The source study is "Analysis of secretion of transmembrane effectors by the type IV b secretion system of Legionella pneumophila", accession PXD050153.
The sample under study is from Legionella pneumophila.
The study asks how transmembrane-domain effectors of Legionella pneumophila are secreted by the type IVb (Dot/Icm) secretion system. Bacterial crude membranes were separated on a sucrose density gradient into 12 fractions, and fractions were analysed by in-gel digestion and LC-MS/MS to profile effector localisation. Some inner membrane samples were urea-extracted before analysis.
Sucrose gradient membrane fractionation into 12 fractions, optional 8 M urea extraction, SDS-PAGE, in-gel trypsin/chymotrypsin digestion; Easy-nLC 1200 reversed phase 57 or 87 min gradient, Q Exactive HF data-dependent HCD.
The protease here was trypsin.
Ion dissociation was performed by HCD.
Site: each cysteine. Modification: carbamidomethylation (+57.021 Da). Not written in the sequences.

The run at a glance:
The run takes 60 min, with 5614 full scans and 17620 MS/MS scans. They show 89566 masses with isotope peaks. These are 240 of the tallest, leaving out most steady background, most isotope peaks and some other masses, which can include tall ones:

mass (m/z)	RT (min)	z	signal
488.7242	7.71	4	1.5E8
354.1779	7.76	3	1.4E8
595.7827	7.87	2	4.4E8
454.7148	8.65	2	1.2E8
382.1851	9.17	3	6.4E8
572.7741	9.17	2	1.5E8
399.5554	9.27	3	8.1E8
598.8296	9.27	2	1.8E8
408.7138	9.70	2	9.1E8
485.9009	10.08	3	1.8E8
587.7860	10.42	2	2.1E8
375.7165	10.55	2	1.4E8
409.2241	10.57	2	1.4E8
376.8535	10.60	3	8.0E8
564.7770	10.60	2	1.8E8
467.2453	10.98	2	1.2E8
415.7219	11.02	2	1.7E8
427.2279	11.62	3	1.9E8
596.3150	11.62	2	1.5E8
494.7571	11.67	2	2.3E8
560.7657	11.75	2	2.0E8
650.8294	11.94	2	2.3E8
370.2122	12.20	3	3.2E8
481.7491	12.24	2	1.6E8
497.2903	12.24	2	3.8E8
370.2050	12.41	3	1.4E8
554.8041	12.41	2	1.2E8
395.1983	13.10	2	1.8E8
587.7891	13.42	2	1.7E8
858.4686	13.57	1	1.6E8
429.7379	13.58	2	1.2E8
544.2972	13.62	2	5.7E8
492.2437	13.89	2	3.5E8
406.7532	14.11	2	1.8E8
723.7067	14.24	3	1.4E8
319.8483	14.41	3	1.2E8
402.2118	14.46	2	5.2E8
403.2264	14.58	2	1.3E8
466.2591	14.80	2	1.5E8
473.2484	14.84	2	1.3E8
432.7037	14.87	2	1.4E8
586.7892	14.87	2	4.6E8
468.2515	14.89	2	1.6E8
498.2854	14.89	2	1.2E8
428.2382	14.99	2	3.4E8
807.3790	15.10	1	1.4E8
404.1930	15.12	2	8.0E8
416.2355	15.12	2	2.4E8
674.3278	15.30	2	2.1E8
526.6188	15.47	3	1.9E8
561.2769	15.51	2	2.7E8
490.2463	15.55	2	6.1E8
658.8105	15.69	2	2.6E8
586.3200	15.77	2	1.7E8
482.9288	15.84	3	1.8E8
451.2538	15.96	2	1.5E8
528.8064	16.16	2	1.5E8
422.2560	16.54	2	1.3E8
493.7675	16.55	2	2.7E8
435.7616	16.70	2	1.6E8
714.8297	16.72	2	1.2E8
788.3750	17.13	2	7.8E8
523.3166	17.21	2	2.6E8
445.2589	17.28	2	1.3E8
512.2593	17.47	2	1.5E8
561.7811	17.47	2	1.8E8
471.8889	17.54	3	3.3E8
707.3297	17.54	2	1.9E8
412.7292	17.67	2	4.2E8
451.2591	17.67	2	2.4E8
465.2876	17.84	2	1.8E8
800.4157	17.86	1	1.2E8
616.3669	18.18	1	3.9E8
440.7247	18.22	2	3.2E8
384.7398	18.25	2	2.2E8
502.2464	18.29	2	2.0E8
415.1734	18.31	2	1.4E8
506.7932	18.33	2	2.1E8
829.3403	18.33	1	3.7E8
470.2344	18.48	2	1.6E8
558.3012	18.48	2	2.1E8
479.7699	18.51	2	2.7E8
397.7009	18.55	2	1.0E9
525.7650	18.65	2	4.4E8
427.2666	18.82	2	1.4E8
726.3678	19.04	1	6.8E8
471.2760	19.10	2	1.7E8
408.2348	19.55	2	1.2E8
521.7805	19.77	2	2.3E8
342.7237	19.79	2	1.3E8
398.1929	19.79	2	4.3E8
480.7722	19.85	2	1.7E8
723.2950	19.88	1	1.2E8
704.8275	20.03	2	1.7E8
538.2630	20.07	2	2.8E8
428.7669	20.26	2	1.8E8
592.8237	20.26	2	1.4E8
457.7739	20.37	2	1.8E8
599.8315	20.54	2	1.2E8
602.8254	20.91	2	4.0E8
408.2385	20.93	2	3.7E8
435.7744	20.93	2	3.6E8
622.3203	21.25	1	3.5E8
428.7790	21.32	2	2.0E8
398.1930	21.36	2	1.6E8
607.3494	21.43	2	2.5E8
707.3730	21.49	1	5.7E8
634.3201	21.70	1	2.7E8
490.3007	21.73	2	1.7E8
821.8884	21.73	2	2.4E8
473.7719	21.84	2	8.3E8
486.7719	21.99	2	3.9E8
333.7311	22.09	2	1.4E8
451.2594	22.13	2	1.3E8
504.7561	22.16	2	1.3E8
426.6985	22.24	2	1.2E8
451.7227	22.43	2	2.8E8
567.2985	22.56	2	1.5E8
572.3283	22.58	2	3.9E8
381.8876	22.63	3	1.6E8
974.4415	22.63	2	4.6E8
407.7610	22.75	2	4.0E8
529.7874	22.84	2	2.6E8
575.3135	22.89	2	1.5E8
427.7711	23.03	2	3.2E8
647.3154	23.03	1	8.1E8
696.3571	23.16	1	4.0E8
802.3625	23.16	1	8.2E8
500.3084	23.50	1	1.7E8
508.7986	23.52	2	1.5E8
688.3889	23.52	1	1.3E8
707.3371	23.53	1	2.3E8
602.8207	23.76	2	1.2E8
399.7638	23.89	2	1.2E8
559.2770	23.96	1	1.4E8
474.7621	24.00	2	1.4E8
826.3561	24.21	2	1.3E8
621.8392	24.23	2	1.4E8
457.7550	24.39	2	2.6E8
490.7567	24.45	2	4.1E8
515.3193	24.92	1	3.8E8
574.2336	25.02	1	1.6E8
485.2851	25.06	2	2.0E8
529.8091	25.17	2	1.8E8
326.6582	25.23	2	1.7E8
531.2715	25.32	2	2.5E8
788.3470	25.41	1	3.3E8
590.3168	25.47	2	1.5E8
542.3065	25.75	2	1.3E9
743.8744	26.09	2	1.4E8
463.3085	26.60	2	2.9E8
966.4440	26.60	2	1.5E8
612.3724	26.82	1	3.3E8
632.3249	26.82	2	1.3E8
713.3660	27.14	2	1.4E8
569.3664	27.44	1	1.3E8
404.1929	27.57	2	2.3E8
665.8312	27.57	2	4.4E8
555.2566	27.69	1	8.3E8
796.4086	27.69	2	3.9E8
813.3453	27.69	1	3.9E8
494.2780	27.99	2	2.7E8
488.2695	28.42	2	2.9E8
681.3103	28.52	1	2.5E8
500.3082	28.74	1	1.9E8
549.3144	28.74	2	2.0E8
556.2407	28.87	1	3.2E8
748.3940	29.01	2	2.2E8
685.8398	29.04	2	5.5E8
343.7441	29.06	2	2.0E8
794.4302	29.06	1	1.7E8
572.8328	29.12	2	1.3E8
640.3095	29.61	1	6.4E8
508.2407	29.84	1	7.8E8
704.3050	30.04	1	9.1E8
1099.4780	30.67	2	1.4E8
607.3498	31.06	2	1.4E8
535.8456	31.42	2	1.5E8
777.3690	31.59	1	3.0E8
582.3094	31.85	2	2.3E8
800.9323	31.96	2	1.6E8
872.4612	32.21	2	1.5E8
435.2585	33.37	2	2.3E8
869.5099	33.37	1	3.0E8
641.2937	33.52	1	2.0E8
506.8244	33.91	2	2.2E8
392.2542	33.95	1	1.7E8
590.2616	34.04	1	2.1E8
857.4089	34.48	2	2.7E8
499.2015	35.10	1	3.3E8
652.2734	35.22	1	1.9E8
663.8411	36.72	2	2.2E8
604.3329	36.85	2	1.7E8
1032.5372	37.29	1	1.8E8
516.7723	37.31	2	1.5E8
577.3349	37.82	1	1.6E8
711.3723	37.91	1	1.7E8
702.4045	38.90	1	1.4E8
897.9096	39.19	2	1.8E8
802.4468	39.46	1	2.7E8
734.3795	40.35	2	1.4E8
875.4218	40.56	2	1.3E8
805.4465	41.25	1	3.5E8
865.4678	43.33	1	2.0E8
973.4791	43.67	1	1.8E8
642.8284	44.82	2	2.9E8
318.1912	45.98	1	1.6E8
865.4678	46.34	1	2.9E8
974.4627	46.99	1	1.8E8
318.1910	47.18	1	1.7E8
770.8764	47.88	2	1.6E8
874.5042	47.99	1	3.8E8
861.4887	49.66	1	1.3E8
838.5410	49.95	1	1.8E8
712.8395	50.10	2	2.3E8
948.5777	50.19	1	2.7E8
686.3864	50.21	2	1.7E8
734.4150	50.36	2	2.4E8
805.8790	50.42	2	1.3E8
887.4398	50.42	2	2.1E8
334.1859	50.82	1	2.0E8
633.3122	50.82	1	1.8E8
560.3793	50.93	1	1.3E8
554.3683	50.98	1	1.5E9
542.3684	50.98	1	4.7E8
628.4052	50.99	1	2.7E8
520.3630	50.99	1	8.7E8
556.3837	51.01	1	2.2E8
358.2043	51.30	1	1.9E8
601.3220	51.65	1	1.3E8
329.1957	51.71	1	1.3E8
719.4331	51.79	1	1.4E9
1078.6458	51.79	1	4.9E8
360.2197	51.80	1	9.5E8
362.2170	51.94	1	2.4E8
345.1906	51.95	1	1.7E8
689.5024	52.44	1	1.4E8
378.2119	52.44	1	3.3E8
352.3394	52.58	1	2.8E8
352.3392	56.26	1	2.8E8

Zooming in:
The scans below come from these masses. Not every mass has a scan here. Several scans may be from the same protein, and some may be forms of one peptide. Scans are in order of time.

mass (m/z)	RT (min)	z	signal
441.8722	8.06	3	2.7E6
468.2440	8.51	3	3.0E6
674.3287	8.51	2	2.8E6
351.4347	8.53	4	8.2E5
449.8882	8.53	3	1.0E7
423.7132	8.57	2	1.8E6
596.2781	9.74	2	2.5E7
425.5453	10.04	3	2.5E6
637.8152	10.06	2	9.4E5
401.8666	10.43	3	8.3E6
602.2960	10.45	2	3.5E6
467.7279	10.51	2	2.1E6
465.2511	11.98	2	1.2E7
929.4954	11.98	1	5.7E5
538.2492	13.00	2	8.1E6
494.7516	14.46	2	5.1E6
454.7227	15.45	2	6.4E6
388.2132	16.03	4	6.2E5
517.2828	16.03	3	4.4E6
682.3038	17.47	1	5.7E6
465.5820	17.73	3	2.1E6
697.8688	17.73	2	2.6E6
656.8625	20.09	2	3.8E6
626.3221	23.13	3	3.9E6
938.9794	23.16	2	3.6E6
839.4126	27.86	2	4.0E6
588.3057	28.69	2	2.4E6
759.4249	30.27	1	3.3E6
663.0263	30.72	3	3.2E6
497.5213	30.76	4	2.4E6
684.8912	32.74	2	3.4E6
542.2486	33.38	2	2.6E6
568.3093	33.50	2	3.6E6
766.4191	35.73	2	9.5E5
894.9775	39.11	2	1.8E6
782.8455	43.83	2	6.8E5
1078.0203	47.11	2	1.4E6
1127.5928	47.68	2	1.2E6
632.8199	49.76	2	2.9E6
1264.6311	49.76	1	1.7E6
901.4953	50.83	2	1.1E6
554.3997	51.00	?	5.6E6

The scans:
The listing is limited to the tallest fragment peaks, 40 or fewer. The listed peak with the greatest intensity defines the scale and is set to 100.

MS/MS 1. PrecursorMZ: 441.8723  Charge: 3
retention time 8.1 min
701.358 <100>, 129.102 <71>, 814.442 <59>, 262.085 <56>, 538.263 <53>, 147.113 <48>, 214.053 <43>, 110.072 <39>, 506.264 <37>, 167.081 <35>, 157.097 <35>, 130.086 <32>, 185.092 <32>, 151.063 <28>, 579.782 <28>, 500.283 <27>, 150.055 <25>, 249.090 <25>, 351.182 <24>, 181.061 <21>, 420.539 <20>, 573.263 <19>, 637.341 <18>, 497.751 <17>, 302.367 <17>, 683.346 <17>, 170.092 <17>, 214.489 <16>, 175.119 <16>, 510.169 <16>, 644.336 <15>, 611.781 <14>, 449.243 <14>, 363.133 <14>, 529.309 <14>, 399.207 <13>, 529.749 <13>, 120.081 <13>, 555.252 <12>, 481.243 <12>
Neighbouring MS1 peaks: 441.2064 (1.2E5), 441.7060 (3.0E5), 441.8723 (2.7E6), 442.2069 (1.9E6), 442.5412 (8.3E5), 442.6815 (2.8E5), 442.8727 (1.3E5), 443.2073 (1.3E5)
Sequence: TM(ox)NM(ox)IGDRPEK (confidence 99%)
Labelled peaks:
mz,ion
129.102,y1-H2O
130.086,y1-NH3
147.113,y1
185.092,b2-CH4SO
249.090,b2
262.085,internal-M(ox)N
351.182,y6^2
363.133,b3
399.207,y7-NH3^2
420.539,precursor-CH4SO^3
449.243,y8-CH4SO^2
481.243,y8^2
506.264,y9-CH4SO^2
510.169,b4
529.309,y4
529.749,y9-NH3^2
538.263,y9^2
579.782,y10-CH4SO^2
611.781,y10^2
644.336,y5
683.346,y6-H2O
701.358,y6
814.442,y7

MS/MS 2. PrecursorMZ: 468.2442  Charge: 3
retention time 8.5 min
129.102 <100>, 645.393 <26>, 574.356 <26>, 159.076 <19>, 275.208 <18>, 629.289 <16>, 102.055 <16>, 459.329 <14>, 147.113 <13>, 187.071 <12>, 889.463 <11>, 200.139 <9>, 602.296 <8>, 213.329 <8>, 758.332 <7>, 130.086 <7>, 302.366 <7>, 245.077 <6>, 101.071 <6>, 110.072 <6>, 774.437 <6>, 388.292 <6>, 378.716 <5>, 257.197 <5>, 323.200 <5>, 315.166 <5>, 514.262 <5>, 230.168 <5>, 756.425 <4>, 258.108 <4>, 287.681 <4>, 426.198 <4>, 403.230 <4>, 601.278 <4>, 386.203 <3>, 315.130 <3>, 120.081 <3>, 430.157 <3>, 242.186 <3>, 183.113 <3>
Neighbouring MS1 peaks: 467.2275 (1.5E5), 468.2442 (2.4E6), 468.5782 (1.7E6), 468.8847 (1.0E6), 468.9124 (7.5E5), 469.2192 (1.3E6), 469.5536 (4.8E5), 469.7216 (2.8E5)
Sequence: AKDAQDEADAIKK (confidence 99%)
Labelled peaks:
mz,ion
101.071,imm. Q
102.055,imm. E
129.102,y1-H2O
130.086,y1-NH3
147.113,y1
159.076,internal-DA-CO
183.113,b2-NH3
187.071,internal-DA
200.139,b2
230.168,y4^2
242.186,internal-IK
245.077,internal-DE
257.197,y2-H2O
258.108,internal-ADA
275.208,y2
287.681,y5^2
315.130,internal-DAQ
315.166,b3
323.200,y6^2
378.716,y7-H2O^2
386.203,b4
388.292,y3
430.157,internal-DAQD
459.329,y4
514.262,b5
574.356,y5
602.296,y11^2
629.289,b6
645.393,y6
756.425,y7-H2O
758.332,b7
774.437,y7
889.463,y8

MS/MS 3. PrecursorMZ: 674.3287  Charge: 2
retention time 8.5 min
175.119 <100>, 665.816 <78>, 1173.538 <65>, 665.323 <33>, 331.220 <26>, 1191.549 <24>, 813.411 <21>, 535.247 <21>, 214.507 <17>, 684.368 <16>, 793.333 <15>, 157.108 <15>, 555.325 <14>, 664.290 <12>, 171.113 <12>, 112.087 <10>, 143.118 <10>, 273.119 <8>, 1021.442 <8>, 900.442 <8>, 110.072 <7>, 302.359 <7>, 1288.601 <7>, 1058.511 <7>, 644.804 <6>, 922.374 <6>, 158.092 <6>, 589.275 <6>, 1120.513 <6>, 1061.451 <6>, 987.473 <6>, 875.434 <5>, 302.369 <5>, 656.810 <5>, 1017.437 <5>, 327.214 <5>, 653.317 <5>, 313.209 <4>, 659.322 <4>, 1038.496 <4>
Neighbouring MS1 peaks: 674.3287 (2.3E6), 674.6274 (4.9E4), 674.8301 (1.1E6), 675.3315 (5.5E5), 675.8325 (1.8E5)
Sequence: RAVVEEESSADR (confidence 99%)
Labelled peaks:
mz,ion
112.087,imm. R-NH3
143.118,internal-AV-CO
157.108,y1-H2O
158.092,y1-NH3
171.113,internal-AV
175.119,y1
273.119,y2-NH3
327.214,b3
535.247,y5
555.325,b5
664.290,y6
665.323,precursor-H2O^2
665.816,precursor-NH3^2
684.368,b6
793.333,y7
813.411,b7
900.442,b8
922.374,y8
987.473,b9
1021.442,y9
1058.511,b10
1120.513,y10
1173.538,b11
1191.549,y11

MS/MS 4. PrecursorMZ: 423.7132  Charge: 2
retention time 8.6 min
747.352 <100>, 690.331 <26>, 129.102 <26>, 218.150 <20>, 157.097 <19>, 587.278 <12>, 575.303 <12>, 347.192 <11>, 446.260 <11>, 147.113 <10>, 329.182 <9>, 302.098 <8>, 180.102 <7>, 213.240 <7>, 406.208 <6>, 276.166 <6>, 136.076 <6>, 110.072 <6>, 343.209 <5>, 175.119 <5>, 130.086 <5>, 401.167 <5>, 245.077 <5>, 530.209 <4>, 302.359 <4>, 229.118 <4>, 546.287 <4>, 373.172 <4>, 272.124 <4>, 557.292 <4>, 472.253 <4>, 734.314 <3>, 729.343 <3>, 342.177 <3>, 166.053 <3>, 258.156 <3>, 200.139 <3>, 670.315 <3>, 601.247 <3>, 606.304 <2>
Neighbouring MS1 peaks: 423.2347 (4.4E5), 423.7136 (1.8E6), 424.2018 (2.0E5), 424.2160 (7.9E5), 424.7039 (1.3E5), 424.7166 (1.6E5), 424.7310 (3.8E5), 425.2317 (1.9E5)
Sequence: VGDEVEAK (confidence 99%)
Labelled peaks:
mz,ion
129.102,a2
130.086,y1-NH3
147.113,y1
157.097,b2
200.139,y2-H2O
218.150,y2
229.118,internal-EV
245.077,internal-DE
272.124,b3
302.098,internal-GDE
329.182,y3-H2O
347.192,y3
373.172,a4
401.167,b4
446.260,y4
557.292,y5-H2O
575.303,y5
690.331,y6
729.343,y7-H2O
747.352,y7

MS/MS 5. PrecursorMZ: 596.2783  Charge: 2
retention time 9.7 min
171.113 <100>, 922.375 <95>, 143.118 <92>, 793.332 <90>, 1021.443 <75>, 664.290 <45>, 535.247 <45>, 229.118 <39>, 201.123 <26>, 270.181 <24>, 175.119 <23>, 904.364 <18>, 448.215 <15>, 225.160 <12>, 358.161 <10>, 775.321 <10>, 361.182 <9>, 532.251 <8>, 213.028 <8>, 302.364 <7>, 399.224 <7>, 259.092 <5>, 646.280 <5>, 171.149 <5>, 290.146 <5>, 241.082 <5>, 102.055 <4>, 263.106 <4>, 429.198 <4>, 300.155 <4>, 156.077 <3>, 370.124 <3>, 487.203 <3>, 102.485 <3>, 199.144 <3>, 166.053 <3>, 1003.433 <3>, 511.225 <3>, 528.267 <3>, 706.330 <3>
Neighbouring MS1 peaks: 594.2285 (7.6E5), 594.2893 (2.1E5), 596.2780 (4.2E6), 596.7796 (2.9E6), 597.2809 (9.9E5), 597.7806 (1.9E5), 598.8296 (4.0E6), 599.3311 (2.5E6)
Compared with scan 3, this peptide measures about 156.10 Da lighter. Shared peaks include that scan's y1, y5, y6, y7, y8 and y9. Moved by the same mass: scan 3's b3 to 171.113 (b2 here), b5 to 399.224 (b4 here), b6 to 528.267 (b5 here).
Sequence: AVVEEESSADR (confidence 99%)
Labelled peaks:
mz,ion
102.055,imm. E
143.118,a2
171.113,b2
171.149,internal-VV-CO
175.119,y1
199.144,internal-VV
201.123,internal-VE-CO
229.118,internal-VE
241.082,internal-EE-H2O
259.092,internal-EE
270.181,b3
290.146,y2
358.161,internal-VEE
361.182,y3
399.224,b4
448.215,y4
487.203,internal-VEEE
511.225,y9^2
528.267,b5
535.247,y5
646.280,y6-H2O
664.290,y6
775.321,y7-H2O
793.332,y7
904.364,y8-H2O
922.375,y8
1003.433,y9-H2O
1021.443,y9

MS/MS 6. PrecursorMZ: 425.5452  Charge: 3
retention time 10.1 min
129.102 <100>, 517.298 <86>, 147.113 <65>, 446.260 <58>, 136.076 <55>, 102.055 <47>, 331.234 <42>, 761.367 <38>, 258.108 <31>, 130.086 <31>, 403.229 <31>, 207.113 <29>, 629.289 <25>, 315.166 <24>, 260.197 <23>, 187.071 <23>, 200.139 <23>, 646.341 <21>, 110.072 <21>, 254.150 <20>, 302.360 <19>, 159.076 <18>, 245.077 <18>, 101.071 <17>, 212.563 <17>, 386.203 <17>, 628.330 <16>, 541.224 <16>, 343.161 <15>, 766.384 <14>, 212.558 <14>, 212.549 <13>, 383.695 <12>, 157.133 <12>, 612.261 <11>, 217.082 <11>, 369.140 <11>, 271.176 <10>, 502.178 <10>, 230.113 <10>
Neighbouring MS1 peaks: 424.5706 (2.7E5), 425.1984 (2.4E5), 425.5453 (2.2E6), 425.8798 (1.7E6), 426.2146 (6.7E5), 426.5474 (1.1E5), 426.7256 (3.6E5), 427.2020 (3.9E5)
Compared with scan 2, the neutral mass is about 128.10 Da lighter. Recurring here: scan 2's b2, b3, b4, b6 and y1. Shifted by that mass: scan 2's y3 to 260.197 (y2 here), y4 to 331.234 (y3 here), y5 to 446.260 (y4 here), y6 to 517.298 (y5 here), y7 to 646.341 (y6 here).
Sequence: AKDAQDEADAIK (confidence 99%)
Labelled peaks:
mz,ion
101.071,imm. Q
102.055,imm. E
129.102,y1-H2O
130.086,y1-NH3
147.113,y1
159.076,internal-DA-CO
187.071,internal-DA
200.139,b2
217.082,internal-DE-CO
245.077,internal-DE
258.108,internal-ADA
260.197,y2
315.166,b3
331.234,y3
386.203,b4
446.260,y4
517.298,y5
612.261,b6-NH3
628.330,y6-H2O
629.289,b6
646.341,y6
761.367,y7

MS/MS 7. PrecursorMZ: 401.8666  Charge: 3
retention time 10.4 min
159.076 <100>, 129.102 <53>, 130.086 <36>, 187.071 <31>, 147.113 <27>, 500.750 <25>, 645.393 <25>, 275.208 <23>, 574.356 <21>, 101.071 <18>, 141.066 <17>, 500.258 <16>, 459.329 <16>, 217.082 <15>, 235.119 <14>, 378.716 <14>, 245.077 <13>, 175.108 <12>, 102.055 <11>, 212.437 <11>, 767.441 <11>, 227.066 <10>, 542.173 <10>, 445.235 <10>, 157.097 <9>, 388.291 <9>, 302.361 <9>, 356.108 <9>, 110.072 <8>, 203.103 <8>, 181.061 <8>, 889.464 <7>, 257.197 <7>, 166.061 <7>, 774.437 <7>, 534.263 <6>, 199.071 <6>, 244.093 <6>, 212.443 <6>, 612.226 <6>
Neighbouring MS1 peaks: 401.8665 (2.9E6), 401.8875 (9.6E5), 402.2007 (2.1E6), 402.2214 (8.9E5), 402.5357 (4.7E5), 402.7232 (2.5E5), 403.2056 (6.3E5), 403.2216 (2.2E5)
Relative to scan 2, the neutral mass is about 199.13 Da lighter. Recurring here: scan 2's y1, y2, y3, y4, y5, y6, y7 and y8. Shifted by that mass: scan 2's b4 to 187.071 (b2 here).
Sequence: DAQDEADAIKK (confidence 99%)
Labelled peaks:
mz,ion
101.071,imm. Q
102.055,imm. E
129.102,y1-H2O
130.086,y1-NH3
147.113,y1
159.076,a2
187.071,b2
217.082,internal-DE-CO
227.066,internal-DE-H2O
244.093,internal-QD
245.077,internal-DE
257.197,y2-H2O
275.208,y2
378.716,y7-H2O^2
388.291,y3
445.235,y8^2
459.329,y4
500.258,y9-H2O^2
500.750,y9-NH3^2
542.173,b5-NH3
574.356,y5
612.226,b6-H2O
645.393,y6
774.437,y7
889.464,y8

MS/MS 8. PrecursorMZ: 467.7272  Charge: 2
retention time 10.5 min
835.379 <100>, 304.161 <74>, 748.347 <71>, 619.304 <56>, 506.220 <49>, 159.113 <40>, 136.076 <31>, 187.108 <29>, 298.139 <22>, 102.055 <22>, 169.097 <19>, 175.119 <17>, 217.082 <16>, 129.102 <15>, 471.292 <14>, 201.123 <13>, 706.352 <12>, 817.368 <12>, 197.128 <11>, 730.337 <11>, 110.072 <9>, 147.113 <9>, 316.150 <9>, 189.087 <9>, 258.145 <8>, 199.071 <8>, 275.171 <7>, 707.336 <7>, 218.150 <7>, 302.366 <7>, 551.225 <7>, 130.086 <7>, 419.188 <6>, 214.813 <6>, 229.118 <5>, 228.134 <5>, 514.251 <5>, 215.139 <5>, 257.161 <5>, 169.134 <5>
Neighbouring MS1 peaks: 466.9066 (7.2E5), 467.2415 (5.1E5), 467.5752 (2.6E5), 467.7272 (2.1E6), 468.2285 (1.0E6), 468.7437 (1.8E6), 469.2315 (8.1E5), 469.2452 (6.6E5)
Sequence: VSELSDER (confidence 99%)
Labelled peaks:
mz,ion
102.055,imm. E
159.113,a2
169.097,b2-H2O
175.119,y1
187.108,b2
189.087,internal-SE-CO
199.071,internal-SE-H2O
201.123,internal-LS
217.082,internal-SE
298.139,b3-H2O
304.161,y2
316.150,b3
419.188,y3
506.220,y4
619.304,y5
730.337,y6-H2O
748.347,y6
817.368,y7-H2O
835.379,y7

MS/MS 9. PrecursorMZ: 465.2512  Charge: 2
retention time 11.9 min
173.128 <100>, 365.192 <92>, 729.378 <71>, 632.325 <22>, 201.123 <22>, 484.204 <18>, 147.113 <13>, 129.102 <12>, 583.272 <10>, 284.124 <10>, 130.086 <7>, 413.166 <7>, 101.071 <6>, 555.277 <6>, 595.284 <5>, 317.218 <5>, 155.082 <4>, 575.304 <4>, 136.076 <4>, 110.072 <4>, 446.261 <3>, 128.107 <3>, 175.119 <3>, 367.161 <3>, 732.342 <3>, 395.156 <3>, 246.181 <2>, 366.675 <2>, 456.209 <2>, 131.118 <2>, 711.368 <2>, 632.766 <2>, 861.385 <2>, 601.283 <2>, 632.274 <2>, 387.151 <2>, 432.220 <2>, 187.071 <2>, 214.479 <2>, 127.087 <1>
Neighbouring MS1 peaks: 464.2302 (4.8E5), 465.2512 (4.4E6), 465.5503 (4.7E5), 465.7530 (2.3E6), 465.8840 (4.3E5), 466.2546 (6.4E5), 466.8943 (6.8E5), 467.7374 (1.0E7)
Sequence: TVPGEEAVK (confidence 99%)
Labelled peaks:
mz,ion
127.087,internal-PG-CO
129.102,y1-H2O
130.086,y1-NH3
147.113,y1
155.082,internal-PG
173.128,a2
187.071,internal-GE
201.123,b2
246.181,y2
284.124,internal-PGE
317.218,y3
365.192,y7^2
387.151,internal-GEEA
413.166,internal-PGEE
446.261,y4
484.204,internal-PGEEA
575.304,y5
583.272,internal-PGEEAV
632.325,y6
711.368,y7-H2O
729.378,y7

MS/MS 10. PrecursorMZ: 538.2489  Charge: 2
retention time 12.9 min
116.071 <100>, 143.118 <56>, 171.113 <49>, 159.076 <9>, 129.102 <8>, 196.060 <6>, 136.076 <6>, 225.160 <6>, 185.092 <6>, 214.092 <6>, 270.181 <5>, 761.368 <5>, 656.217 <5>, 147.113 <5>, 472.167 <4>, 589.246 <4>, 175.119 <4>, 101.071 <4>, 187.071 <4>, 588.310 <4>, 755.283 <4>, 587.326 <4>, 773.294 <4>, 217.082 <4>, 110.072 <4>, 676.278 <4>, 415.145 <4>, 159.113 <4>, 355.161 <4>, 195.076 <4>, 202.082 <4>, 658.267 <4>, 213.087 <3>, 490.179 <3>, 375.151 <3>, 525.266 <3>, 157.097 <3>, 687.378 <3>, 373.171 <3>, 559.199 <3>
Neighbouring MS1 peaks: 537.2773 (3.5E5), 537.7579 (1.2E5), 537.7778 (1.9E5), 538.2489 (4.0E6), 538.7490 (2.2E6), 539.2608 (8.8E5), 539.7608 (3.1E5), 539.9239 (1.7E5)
Relative to scan 7, this peptide measures about 128.09 Da lighter. The peaks in common include that scan's b2 and y1. Shifted by that mass: that scan's y8 to 761.368 (y7 here).
Sequence: DAQDEADAIK (confidence 70%)
Labelled peaks:
mz,ion
101.071,imm. Q
129.102,y1-H2O
147.113,y1
159.076,a2
187.071,b2
559.199,b5
761.368,y7

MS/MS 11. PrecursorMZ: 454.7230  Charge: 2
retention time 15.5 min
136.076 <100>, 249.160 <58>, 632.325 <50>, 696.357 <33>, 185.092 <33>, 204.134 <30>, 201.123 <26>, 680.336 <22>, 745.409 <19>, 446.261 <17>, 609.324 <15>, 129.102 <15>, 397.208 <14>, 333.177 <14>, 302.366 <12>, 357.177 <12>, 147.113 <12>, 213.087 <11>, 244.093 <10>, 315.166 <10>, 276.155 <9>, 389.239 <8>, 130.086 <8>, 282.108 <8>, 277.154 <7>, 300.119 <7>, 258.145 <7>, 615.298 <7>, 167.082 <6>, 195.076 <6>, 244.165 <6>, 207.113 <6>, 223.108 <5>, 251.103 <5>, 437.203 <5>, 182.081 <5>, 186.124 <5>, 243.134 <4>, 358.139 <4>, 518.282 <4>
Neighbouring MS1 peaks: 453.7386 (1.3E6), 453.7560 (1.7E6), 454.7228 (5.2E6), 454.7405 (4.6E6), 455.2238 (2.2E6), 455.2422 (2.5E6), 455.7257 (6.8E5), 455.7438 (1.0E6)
Sequence: DPSYLEGK (confidence 99%)
Labelled peaks:
mz,ion
129.102,y1-H2O
130.086,y1-NH3
136.076,imm. Y
147.113,y1
185.092,a2
186.124,y2-H2O
195.076,b2-H2O
204.134,y2
213.087,b2
223.108,internal-SY-CO
243.134,internal-LE
249.160,internal-YL-CO
251.103,internal-SY
277.154,internal-YL
282.108,b3-H2O
300.119,b3
315.166,y3-H2O
333.177,y3
397.208,y7^2
446.261,y4
609.324,y5
696.357,y6

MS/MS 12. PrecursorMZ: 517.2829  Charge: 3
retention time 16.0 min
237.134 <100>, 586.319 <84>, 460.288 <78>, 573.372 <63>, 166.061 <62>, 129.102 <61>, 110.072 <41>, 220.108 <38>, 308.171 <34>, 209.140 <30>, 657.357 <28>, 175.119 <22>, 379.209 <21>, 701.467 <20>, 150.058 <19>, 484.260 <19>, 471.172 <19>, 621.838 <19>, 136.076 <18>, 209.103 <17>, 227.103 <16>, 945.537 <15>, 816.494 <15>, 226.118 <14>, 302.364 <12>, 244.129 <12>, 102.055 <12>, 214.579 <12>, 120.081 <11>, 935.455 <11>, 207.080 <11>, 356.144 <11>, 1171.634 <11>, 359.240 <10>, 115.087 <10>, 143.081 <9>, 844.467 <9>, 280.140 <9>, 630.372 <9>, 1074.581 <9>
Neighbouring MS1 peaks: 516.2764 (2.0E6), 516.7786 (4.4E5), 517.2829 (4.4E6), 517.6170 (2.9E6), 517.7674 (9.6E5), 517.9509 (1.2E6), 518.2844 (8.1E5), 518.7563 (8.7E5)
Sequence: VHAAPEEDKITALR (confidence 99%)
Labelled peaks:
mz,ion
102.055,imm. E
110.072,imm. H
115.087,internal-AA-CO
143.081,internal-AA
175.119,y1
209.103,internal-HA
209.140,a2
227.103,internal-PE
237.134,b2
244.129,internal-DK
280.140,internal-HAA
308.171,b3
356.144,internal-PEE
359.240,y3
379.209,b4
460.288,y4
471.172,internal-PEED
484.260,y13^3
573.372,y5
586.319,y10^2
621.838,y11^2
657.357,y12^2
701.467,y6
816.494,y7
945.537,y8
1074.581,y9
1171.634,y10

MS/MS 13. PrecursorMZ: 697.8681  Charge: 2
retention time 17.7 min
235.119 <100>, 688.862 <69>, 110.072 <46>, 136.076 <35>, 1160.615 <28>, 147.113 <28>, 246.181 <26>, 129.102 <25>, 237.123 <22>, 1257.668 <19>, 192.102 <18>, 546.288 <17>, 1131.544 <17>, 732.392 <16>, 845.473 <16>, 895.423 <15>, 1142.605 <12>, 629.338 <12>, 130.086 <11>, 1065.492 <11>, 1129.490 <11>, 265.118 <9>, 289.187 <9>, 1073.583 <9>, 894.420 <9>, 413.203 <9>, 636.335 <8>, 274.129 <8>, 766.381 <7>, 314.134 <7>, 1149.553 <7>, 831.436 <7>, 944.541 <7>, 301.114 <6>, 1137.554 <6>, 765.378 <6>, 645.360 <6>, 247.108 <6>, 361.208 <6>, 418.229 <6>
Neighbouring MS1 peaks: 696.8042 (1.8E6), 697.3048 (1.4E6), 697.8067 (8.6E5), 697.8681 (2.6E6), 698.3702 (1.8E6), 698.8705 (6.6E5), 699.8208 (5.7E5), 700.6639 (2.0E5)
Sequence: HPSEVLSVGQDVK (confidence 99%)
Labelled peaks:
mz,ion
110.072,imm. H
129.102,y1-H2O
130.086,y1-NH3
147.113,y1
235.119,b2
246.181,y2
301.114,internal-GQD
314.134,internal-PSE
361.208,y3
413.203,internal-PSEV
546.288,y5
629.338,y12^2
645.360,y6
688.862,precursor-H2O^2
732.392,y7
831.436,b8-H2O
845.473,y8
944.541,y9
1073.583,y10
1131.544,b11-H2O
1142.605,y11-H2O
1149.553,b11
1160.615,y11
1257.668,y12

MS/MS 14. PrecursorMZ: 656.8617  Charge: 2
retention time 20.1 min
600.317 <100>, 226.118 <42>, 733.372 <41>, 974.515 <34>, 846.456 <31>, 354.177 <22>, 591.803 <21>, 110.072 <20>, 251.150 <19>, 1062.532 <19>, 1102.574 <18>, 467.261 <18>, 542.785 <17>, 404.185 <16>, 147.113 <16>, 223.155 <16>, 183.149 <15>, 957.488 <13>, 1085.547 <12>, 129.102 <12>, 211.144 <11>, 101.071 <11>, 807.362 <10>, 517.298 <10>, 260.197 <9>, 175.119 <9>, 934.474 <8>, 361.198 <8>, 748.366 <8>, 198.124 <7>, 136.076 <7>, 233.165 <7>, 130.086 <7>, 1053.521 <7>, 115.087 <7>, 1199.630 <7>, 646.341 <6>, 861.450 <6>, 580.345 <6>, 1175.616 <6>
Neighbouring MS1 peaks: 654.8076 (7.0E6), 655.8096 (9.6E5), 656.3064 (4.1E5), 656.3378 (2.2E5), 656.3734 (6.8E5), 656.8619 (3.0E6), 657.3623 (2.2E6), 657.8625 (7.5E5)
Sequence: IPQQISEEQLK (confidence 99%)
Labelled peaks:
mz,ion
101.071,imm. Q
129.102,y1-H2O
130.086,y1-NH3
147.113,y1
183.149,a2
198.124,internal-PQ-CO
211.144,b2
226.118,internal-PQ
260.197,y2
354.177,internal-PQQ
467.261,b4
517.298,y4
542.785,y9-H2O^2
580.345,b5
591.803,y10-NH3^2
600.317,y10^2
646.341,y5
733.372,y6
846.456,y7
957.488,y8-NH3
974.515,y8
1053.521,b9
1085.547,y9-NH3
1102.574,y9
1199.630,y10

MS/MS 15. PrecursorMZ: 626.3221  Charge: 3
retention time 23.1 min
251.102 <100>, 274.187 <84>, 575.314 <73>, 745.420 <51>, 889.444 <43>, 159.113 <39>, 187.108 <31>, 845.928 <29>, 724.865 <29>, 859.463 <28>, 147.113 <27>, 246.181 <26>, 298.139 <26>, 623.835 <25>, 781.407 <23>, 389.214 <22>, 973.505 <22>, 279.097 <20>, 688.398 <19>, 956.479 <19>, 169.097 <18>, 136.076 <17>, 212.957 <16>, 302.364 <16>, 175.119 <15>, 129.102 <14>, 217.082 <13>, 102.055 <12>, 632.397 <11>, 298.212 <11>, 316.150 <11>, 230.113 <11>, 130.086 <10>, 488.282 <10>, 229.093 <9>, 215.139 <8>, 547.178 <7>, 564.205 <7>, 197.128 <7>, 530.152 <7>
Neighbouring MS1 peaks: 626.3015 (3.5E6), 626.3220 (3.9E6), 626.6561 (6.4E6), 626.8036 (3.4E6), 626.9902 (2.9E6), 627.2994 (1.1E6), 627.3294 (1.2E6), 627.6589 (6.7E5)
Sequence: VSELSDERVDDATTIVK (confidence 99%)
Labelled peaks:
mz,ion
102.055,imm. E
129.102,y1-H2O
130.086,y1-NH3
147.113,y1
159.113,a2
169.097,b2-H2O
187.108,b2
246.181,y2
298.139,b3-H2O
316.150,b3
623.835,y11^2
632.397,y6
724.865,y13^2
781.407,y14^2
845.928,y15^2
889.444,y16^2
Probably co-isolated: DYNNGLSVDVR (2+, m/z 626.30): y1 175.119, y2 274.187, b2 279.097, y3 389.214, y4 488.282, b5 564.205, y5 575.314, y6 688.398, y7 745.420, y8 859.463, y9 973.505

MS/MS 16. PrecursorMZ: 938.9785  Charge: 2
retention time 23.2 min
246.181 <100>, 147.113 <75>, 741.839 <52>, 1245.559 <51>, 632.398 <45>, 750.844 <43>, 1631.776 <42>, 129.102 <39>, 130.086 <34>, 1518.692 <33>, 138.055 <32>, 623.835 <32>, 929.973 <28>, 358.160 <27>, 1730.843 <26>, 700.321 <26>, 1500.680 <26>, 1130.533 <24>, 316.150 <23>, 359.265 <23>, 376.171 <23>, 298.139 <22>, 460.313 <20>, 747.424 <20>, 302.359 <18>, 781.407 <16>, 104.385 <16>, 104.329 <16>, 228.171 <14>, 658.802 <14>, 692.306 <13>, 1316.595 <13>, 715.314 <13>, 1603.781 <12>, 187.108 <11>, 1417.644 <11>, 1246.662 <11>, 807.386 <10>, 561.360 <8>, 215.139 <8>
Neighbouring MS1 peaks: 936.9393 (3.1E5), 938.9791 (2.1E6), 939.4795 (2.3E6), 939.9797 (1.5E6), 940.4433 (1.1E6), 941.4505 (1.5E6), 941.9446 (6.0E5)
The same neutral mass as scan 15, in a different charge state and at about the same time. Shared peaks include that scan's b2, b3, y1, y2, y6, y11^2 and y14^2.
Sequence: VSELSDERVDDATTIVK (confidence 99%)
Labelled peaks:
mz,ion
129.102,y1-H2O
130.086,y1-NH3
147.113,y1
187.108,b2
215.139,internal-TI
228.171,y2-H2O
246.181,y2
298.139,b3-H2O
316.150,b3
359.265,y3
460.313,y4
561.360,y5
623.835,y11^2
632.398,y6
658.802,b12^2
700.321,b13-H2O^2
747.424,y7
750.844,b14-H2O^2
781.407,y14^2
807.386,b15-H2O^2
929.973,precursor-H2O^2
1130.533,b10
1245.559,b11
1246.662,y11
1316.595,b12
1417.644,b13
1500.680,b14-H2O
1518.692,b14
1603.781,a15
1631.776,b15
1730.843,b16

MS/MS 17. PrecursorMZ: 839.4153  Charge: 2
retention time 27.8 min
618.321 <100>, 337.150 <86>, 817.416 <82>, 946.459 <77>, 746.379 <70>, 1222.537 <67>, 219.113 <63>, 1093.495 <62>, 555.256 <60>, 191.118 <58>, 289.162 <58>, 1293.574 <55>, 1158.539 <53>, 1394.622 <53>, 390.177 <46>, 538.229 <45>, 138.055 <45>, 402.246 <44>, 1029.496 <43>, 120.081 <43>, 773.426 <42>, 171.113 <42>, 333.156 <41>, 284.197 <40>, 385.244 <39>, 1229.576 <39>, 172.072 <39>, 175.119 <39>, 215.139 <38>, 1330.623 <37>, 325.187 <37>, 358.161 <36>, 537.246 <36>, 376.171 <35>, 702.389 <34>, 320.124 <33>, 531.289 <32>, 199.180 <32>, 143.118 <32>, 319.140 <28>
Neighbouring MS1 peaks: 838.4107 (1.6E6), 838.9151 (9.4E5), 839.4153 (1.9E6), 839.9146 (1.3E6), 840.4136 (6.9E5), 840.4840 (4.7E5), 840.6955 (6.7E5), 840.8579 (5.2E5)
Sequence: LIEECM(ox)LAANVATAR (confidence 60%)
Labelled peaks:
mz,ion
175.119,y1
199.180,a2
702.389,y7
773.426,y8

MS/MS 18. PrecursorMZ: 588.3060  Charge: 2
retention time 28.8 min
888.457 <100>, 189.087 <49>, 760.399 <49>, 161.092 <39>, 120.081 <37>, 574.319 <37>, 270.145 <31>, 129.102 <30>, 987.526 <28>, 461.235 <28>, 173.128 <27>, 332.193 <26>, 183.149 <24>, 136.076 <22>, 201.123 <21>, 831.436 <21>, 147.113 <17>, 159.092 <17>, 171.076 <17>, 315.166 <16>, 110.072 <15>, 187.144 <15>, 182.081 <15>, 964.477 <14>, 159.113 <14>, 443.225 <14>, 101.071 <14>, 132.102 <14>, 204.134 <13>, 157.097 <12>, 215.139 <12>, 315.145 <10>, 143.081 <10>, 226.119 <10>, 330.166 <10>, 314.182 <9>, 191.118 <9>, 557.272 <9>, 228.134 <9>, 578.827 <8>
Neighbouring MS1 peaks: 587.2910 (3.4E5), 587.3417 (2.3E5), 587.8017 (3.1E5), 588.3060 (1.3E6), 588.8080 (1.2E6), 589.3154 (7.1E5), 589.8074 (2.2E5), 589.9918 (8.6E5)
Sequence: TSVGAWLEQGK (confidence 99%)
Labelled peaks:
mz,ion
101.071,imm. Q
129.102,y1-H2O
147.113,y1
157.097,internal-VG
159.092,imm. W
161.092,a2
171.076,b2-H2O
189.087,b2
204.134,y2
228.134,internal-VGA
270.145,b3-H2O
314.182,y3-H2O
315.145,internal-GAW
315.166,y3-NH3
332.193,y3
443.225,y4-H2O
461.235,y4
557.272,internal-WLEQ
574.319,y5
760.399,y6
831.436,y7
888.457,y8
987.526,y9

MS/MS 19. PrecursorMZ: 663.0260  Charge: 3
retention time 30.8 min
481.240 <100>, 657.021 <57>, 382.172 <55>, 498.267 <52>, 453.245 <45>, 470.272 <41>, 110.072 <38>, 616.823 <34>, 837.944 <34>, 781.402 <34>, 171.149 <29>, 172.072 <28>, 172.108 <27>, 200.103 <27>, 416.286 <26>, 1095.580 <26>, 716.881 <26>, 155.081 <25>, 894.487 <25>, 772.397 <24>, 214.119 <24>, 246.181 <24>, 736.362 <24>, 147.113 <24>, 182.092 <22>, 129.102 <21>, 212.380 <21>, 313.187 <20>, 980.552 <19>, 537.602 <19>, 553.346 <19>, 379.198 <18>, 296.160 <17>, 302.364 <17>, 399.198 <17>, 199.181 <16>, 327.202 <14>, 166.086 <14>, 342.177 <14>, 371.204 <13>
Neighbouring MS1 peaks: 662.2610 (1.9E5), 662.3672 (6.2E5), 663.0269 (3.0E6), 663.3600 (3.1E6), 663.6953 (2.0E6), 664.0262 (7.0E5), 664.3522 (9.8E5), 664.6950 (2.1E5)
Sequence: QALLESLHDGQELHGIVK (confidence 99%)
Labelled peaks:
mz,ion
110.072,imm. H
129.102,y1-H2O
147.113,y1
172.108,a2
182.092,b2-H2O
200.103,b2
246.181,y2
296.160,b3-NH3
313.187,b3
416.286,y4
553.346,y5
616.823,y11^2
657.021,precursor-H2O^3
716.881,y13^2
772.397,y14-H2O^2
781.402,y14^2
837.944,y15^2
894.487,y16^2
980.552,y9
1095.580,y10

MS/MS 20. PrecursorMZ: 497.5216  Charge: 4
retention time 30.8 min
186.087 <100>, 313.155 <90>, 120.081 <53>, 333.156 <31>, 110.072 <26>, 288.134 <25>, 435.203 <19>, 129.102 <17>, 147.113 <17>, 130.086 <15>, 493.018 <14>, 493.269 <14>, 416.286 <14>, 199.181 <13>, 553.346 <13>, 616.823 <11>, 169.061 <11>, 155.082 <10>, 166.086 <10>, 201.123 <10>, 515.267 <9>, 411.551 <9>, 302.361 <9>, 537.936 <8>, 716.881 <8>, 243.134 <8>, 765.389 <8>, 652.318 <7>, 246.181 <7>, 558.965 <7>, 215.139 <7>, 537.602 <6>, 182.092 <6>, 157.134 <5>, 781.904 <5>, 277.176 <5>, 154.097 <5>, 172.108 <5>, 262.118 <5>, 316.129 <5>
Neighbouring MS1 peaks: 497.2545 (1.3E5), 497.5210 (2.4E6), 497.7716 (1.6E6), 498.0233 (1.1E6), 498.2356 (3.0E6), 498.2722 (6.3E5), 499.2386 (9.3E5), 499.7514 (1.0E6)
The same neutral mass as scan 19, at another charge and at about the same time. Shared peaks include that scan's y1, y2, y4, y5, y11^2 and y13^2.
Sequence: QALLESLHDGQELHGIVK (confidence 90%)
Labelled peaks:
mz,ion
110.072,imm. H
129.102,y1-H2O
130.086,y1-NH3
147.113,y1
172.108,a2
182.092,b2-H2O
246.181,y2
277.176,y5^2
411.551,y11^3
416.286,y4
493.018,precursor-H2O^4
493.269,precursor-NH3^4
553.346,y5
558.965,y15^3
616.823,y11^2
652.318,b12-H2O^2
716.881,y13^2

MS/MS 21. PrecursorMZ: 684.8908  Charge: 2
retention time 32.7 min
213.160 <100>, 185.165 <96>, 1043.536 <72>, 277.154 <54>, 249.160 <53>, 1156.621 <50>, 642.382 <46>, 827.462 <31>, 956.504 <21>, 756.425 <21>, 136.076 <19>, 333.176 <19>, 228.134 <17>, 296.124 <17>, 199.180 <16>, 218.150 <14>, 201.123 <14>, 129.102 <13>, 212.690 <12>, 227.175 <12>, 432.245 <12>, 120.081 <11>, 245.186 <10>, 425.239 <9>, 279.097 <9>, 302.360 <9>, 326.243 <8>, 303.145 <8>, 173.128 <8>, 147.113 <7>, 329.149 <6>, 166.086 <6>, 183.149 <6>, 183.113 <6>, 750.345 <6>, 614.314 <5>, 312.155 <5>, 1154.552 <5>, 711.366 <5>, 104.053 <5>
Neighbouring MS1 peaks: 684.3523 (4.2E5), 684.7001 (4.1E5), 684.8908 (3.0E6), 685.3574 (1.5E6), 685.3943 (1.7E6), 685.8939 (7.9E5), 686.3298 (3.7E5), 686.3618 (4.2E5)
Sequence: VLLSEANPLVDAK (confidence 99%)
Labelled peaks:
mz,ion
129.102,y1-H2O
147.113,y1
185.165,a2
199.180,internal-LL-CO
201.123,y2-NH3
213.160,b2
218.150,y2
227.175,internal-LL
326.243,b3
333.176,y3
425.239,internal-PLVD
432.245,y4
642.382,y6
756.425,y7
827.462,y8
956.504,y9
1043.536,y10
1156.621,y11

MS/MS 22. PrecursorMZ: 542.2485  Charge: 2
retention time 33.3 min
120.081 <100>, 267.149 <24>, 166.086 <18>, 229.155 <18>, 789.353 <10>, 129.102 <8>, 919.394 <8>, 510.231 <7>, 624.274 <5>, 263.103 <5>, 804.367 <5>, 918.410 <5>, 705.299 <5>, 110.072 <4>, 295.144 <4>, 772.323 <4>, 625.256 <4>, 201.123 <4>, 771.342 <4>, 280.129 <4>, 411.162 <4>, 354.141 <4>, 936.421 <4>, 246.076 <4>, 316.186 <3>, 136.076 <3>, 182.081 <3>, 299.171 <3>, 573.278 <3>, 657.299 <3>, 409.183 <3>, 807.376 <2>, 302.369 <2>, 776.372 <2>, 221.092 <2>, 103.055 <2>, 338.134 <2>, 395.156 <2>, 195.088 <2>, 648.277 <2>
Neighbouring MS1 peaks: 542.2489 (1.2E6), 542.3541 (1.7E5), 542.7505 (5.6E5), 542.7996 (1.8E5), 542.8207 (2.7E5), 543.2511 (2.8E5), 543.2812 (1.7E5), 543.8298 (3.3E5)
Sequence: FFTDHGVNF (confidence 99%)
Labelled peaks:
mz,ion
110.072,imm. H
120.081,imm. F
166.086,y1
195.088,internal-HG
263.103,y2-NH3
267.149,a2
280.129,y2
295.144,b2
354.141,internal-TDH
409.183,internal-DHGV
411.162,internal-TDHG
573.278,y5
648.277,b5
705.299,b6
771.342,y7-H2O
772.323,y7-NH3
776.372,a7
789.353,y7
804.367,b7
918.410,b8
919.394,y8-NH3
936.421,y8

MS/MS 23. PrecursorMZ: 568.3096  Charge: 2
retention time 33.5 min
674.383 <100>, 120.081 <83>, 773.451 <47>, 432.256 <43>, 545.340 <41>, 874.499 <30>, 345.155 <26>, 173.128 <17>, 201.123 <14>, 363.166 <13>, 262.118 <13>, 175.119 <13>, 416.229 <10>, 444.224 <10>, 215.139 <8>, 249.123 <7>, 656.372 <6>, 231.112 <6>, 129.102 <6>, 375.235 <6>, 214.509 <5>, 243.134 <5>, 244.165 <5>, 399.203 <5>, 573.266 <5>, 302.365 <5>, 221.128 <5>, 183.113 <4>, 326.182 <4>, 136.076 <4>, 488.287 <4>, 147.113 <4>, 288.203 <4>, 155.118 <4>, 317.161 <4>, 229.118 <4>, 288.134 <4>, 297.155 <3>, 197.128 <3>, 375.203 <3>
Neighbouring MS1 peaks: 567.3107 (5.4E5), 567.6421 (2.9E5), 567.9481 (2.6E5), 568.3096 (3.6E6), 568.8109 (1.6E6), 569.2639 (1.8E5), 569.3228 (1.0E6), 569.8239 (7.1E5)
Sequence: GGFTVEIGSIR (confidence 99%)
Labelled peaks:
mz,ion
120.081,imm. F
173.128,internal-TV-CO
175.119,y1
183.113,internal-TV-H2O
201.123,internal-TV
215.139,internal-EI-CO
221.128,internal-FT-CO
229.118,internal-VE
231.112,internal-FT-H2O
243.134,internal-EI
249.123,internal-FT
262.118,b3
288.203,y2
345.155,b4-H2O
363.166,b4
375.235,y3
432.256,y4
444.224,b5-H2O
545.340,y5
573.266,b6-H2O
656.372,y6-H2O
674.383,y6
773.451,y7
874.499,y8

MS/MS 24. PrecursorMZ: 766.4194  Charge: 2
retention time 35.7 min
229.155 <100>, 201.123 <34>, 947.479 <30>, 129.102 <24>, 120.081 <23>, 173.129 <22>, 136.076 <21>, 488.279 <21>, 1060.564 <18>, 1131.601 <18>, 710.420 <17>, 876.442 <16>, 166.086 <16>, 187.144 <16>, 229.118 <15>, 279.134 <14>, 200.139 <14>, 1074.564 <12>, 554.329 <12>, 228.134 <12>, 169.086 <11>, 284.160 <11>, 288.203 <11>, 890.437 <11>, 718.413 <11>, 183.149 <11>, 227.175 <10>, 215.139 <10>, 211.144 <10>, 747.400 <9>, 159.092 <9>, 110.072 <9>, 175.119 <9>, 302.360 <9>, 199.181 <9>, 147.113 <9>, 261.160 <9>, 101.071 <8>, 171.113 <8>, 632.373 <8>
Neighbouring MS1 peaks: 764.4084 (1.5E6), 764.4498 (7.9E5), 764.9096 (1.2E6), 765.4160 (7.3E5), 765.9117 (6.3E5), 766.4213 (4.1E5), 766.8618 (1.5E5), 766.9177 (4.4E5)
Sequence: TVTVALAEDVSGTIR (confidence 99%)
Labelled peaks:
mz,ion
173.129,a2
175.119,y1
201.123,b2
284.160,b3-H2O
288.203,y2
632.373,y6
747.400,y7
876.442,y8
947.479,y9
1060.564,y10
1131.601,y11

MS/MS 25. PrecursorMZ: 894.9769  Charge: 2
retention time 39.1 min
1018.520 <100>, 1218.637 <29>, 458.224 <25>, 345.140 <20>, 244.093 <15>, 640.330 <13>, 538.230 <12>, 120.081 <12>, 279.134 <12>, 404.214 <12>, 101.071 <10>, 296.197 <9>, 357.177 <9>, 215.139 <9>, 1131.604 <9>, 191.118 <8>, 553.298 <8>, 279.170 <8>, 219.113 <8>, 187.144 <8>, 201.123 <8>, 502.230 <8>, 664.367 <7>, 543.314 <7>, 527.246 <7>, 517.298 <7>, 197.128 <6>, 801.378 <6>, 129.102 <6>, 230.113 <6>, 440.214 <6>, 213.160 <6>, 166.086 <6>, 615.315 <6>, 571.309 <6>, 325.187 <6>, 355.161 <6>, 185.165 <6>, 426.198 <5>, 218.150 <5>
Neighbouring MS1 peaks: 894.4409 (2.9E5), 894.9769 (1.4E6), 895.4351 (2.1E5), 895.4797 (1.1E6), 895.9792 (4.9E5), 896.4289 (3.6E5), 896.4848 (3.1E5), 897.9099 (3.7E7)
Sequence: LTQDISIPQEFIGEAK (confidence 99%)
Labelled peaks:
mz,ion
101.071,imm. Q
120.081,imm. F
129.102,y1-H2O
187.144,a2
197.128,b2-H2O
201.123,y2-NH3
215.139,b2
218.150,y2
230.113,internal-TQ
244.093,internal-QD
325.187,b3-H2O
345.140,internal-TQD
355.161,internal-PQE
357.177,internal-QDI
404.214,y4
440.214,b4-H2O
458.224,b4
502.230,internal-PQEF
517.298,y5
543.314,a5
553.298,b5-H2O
571.309,b5
615.315,internal-PQEFI
640.330,b6-H2O
664.367,y6
1018.520,y9
1131.604,y10
1218.637,y11

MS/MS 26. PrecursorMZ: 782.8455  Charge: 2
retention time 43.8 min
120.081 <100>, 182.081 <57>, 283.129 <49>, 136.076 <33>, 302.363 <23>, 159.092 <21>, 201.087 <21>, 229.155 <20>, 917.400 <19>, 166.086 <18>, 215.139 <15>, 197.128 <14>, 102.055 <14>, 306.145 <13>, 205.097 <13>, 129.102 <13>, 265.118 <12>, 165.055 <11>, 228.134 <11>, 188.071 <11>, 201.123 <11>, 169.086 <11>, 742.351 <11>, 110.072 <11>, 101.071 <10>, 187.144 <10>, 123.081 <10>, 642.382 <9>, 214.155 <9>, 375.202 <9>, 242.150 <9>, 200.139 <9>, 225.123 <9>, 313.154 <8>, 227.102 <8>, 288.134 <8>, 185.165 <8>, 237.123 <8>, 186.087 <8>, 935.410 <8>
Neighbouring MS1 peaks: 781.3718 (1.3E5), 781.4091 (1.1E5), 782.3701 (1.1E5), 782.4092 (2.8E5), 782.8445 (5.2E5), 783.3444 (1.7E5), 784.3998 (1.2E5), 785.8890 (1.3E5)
Sequence: QLEGDSFASFAETY (confidence 70%)
Labelled peaks:
mz,ion
101.071,a1
102.055,imm. E
120.081,imm. F
136.076,imm. Y
182.081,y1
201.087,internal-AE
214.155,a2
225.123,b2-NH3
242.150,b2
265.118,y2-H2O
283.129,y2
288.134,internal-SFA-H2O
306.145,internal-SFA
917.400,b9-H2O
935.410,b9

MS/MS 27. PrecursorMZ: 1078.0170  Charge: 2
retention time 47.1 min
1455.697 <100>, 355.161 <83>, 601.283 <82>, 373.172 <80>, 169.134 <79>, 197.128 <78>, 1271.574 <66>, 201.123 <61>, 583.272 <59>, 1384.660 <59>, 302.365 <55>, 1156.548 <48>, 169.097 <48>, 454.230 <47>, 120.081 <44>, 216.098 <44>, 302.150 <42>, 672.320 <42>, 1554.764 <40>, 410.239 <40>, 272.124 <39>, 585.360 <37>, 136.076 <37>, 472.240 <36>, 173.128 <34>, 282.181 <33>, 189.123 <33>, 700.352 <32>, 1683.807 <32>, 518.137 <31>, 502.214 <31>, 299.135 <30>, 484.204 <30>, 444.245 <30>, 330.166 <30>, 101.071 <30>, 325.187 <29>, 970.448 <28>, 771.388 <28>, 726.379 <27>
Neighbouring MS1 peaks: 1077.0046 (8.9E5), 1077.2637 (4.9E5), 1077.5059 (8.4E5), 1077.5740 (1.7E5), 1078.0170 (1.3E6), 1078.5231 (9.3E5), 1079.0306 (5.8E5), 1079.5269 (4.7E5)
Sequence: VGDTVEVALDSVEDGHGETLL (confidence 90%)
Labelled peaks:
mz,ion
173.128,internal-TV-CO
201.123,internal-TV
272.124,b3
330.166,internal-TVE
355.161,b4-H2O
373.172,b4
444.245,a5
454.230,b5-H2O
472.240,b5
583.272,b6-H2O
601.283,b6
700.352,b7
726.379,y7
771.388,b8
970.448,y9
1156.548,y11
1271.574,y12
1384.660,y13
1455.697,y14
1554.764,y15
1683.807,y16

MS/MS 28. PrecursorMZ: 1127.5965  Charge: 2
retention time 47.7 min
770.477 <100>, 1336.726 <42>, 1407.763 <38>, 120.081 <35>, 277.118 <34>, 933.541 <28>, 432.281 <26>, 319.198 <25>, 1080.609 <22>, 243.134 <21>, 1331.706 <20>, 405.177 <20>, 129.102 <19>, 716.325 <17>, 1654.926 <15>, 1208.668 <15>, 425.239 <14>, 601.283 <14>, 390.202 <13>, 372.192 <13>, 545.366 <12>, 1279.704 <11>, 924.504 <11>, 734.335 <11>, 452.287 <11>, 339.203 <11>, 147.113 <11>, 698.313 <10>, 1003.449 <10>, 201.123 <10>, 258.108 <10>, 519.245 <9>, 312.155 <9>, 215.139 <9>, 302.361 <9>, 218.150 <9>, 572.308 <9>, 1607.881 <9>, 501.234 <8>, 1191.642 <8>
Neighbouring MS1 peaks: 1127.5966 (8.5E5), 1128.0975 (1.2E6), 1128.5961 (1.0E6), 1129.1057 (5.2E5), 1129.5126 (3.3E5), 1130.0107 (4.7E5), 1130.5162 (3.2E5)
Sequence: ELFEQSIAGAQFYPGAIITAK (confidence 99%)
Labelled peaks:
mz,ion
120.081,imm. F
129.102,y1-H2O
147.113,y1
201.123,y2-NH3
215.139,a2
218.150,y2
243.134,b2
258.108,internal-EQ
277.118,internal-FE
319.198,y3
339.203,internal-PGAI
372.192,b3-H2O
390.202,b3
405.177,internal-FEQ
432.281,y4
452.287,internal-PGAII
501.234,b4-H2O
519.245,b4
545.366,y5
716.325,b6-H2O
734.335,b6
770.477,y8
933.541,y9
1080.609,y10
1191.642,y11-NH3
1208.668,y11
1279.704,y12
1336.726,y13
1407.763,y14
1607.881,y16

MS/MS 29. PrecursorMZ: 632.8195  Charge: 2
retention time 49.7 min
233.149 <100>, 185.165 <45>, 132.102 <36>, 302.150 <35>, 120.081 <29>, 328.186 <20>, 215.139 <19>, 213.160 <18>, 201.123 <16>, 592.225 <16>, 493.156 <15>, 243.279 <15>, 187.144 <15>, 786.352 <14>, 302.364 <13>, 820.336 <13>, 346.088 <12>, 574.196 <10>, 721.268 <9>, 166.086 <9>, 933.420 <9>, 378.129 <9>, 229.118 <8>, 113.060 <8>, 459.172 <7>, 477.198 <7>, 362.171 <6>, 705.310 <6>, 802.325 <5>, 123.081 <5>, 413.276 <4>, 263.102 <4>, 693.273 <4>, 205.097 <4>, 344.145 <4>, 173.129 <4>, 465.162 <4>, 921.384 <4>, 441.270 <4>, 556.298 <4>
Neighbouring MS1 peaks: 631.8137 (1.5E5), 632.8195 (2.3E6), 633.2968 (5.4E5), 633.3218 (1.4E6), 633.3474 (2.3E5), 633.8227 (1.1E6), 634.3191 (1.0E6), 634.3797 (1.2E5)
Sequence: VIDIDDDFVTL (confidence 99%)
Labelled peaks:
mz,ion
120.081,imm. F
132.102,y1
173.129,internal-VT-CO
185.165,a2
201.123,internal-VT
213.160,b2
215.139,y2-H2O
229.118,internal-ID
233.149,y2
263.102,internal-DF
328.186,b3
344.145,internal-DID
346.088,internal-DDD
362.171,internal-DFV
378.129,internal-DDF
413.276,a4
441.270,b4
459.172,internal-DIDD
477.198,internal-DDFV
493.156,internal-DDDF
556.298,b5
786.352,b7
933.420,b8

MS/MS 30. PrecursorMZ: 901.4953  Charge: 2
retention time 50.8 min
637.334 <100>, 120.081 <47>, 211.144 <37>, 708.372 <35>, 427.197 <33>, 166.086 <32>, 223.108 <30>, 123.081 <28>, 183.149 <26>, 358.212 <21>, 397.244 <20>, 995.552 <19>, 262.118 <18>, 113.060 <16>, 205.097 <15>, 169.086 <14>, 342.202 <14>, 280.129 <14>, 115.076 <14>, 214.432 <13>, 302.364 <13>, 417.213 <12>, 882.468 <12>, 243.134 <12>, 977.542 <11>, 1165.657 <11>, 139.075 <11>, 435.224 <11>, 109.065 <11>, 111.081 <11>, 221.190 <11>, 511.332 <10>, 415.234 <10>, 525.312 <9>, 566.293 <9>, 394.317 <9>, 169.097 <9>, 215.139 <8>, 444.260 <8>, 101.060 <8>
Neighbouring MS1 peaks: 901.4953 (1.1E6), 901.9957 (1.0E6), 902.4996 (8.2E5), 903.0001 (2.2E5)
Sequence: ELVGQGIANIVAPLFGGF (confidence 99%)
Labelled peaks:
mz,ion
120.081,imm. F
166.086,y1
169.097,internal-AP
183.149,internal-PL-CO
205.097,y2-H2O
211.144,internal-PL
215.139,a2
223.108,y2
243.134,b2
262.118,y3-H2O
280.129,y3
342.202,b3
358.212,internal-PLF
415.234,internal-PLFG
427.197,y4
566.293,b6-H2O
637.334,y6
708.372,y7
882.468,b9
977.542,b10-H2O
995.552,b10
1165.657,b12

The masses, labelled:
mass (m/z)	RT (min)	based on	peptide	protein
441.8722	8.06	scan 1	TM(ox)NM(ox)IGDRPEK	vacB
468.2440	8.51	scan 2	AKDAQDEADAIKK	rpsA
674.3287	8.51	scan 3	RAVVEEESSADR	rpsA
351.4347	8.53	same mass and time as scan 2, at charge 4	AKDAQDEADAIKK	rpsA
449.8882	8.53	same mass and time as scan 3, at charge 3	RAVVEEESSADR	rpsA
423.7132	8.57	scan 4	VGDEVEAK	rpsA
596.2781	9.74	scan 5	AVVEEESSADR	rpsA
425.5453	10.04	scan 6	AKDAQDEADAIK	rpsA
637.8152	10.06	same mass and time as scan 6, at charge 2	AKDAQDEADAIK	rpsA
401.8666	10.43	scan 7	DAQDEADAIKK	rpsA
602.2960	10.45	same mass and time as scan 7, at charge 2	DAQDEADAIKK	rpsA
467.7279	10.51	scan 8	VSELSDER	rpsA
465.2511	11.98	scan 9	TVPGEEAVK	rpsA
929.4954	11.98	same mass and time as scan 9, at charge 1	TVPGEEAVK	rpsA
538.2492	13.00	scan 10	DAQDEADAIK (uncertain)	rpsA, if the peptide is right
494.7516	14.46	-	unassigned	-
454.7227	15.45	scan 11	DPSYLEGK	rpsA
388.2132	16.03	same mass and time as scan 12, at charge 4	VHAAPEEDKITALR	vacB
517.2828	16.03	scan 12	VHAAPEEDKITALR	vacB
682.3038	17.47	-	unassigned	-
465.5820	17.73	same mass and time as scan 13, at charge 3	HPSEVLSVGQDVK	rpsA
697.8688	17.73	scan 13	HPSEVLSVGQDVK	rpsA
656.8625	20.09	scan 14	IPQQISEEQLK	vacB
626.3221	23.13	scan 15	VSELSDERVDDATTIVK	rpsA
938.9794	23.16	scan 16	VSELSDERVDDATTIVK	rpsA
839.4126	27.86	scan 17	LIEECM(ox)LAANVATAR (uncertain)	vacB, if the peptide is right
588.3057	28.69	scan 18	TSVGAWLEQGK	vacB
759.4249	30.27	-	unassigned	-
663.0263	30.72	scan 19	QALLESLHDGQELHGIVK	rpsA
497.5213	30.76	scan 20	QALLESLHDGQELHGIVK	rpsA
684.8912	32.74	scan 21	VLLSEANPLVDAK	sulP
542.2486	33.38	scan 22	FFTDHGVNF	vacB
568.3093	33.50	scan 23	GGFTVEIGSIR	rpsA
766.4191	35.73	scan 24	TVTVALAEDVSGTIR	rpsA
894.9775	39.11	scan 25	LTQDISIPQEFIGEAK	vacB
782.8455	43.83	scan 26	QLEGDSFASFAETY (uncertain)	rpsA, if the peptide is right
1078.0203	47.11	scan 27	VGDTVEVALDSVEDGHGETLL	rpsA
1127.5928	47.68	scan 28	ELFEQSIAGAQFYPGAIITAK	rpsA
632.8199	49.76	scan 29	VIDIDDDFVTL	rpsA
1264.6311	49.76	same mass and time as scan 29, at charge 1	VIDIDDDFVTL	rpsA
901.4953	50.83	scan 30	ELVGQGIANIVAPLFGGF	sulP
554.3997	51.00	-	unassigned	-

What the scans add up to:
- Scans 1, 12, 14, 18, 22 and 25: 6 peptides of Ribonuclease R (vacB, A0A378K009). These scans cover residues 132-140, 148-163, 224-234, 360-370, 460-473 and 497-507 of its 699 residues. Scan 17 may belong here too.
- Scans 2, 3, 4, 5, 6, 7, 8, 9, 11, 13, 15, 16, 19, 20, 23, 24, 27, 28 and 29: 17 peptides of 30S ribosomal protein S1 (rpsA, A0A0C9PEH3). These scans cover residues 7-38, 64-84, 118-128, 143-150, 171-200, 230-242, 399-407, 465-504 and 521-533 of its 558 residues. Scans 10 and 26 may belong here too.
- Scans 21 and 30: 2 peptides of Sulfate permease (sulP, A0AAQ2I661). These scans cover residues 283-300 and 505-517 of its 567 residues.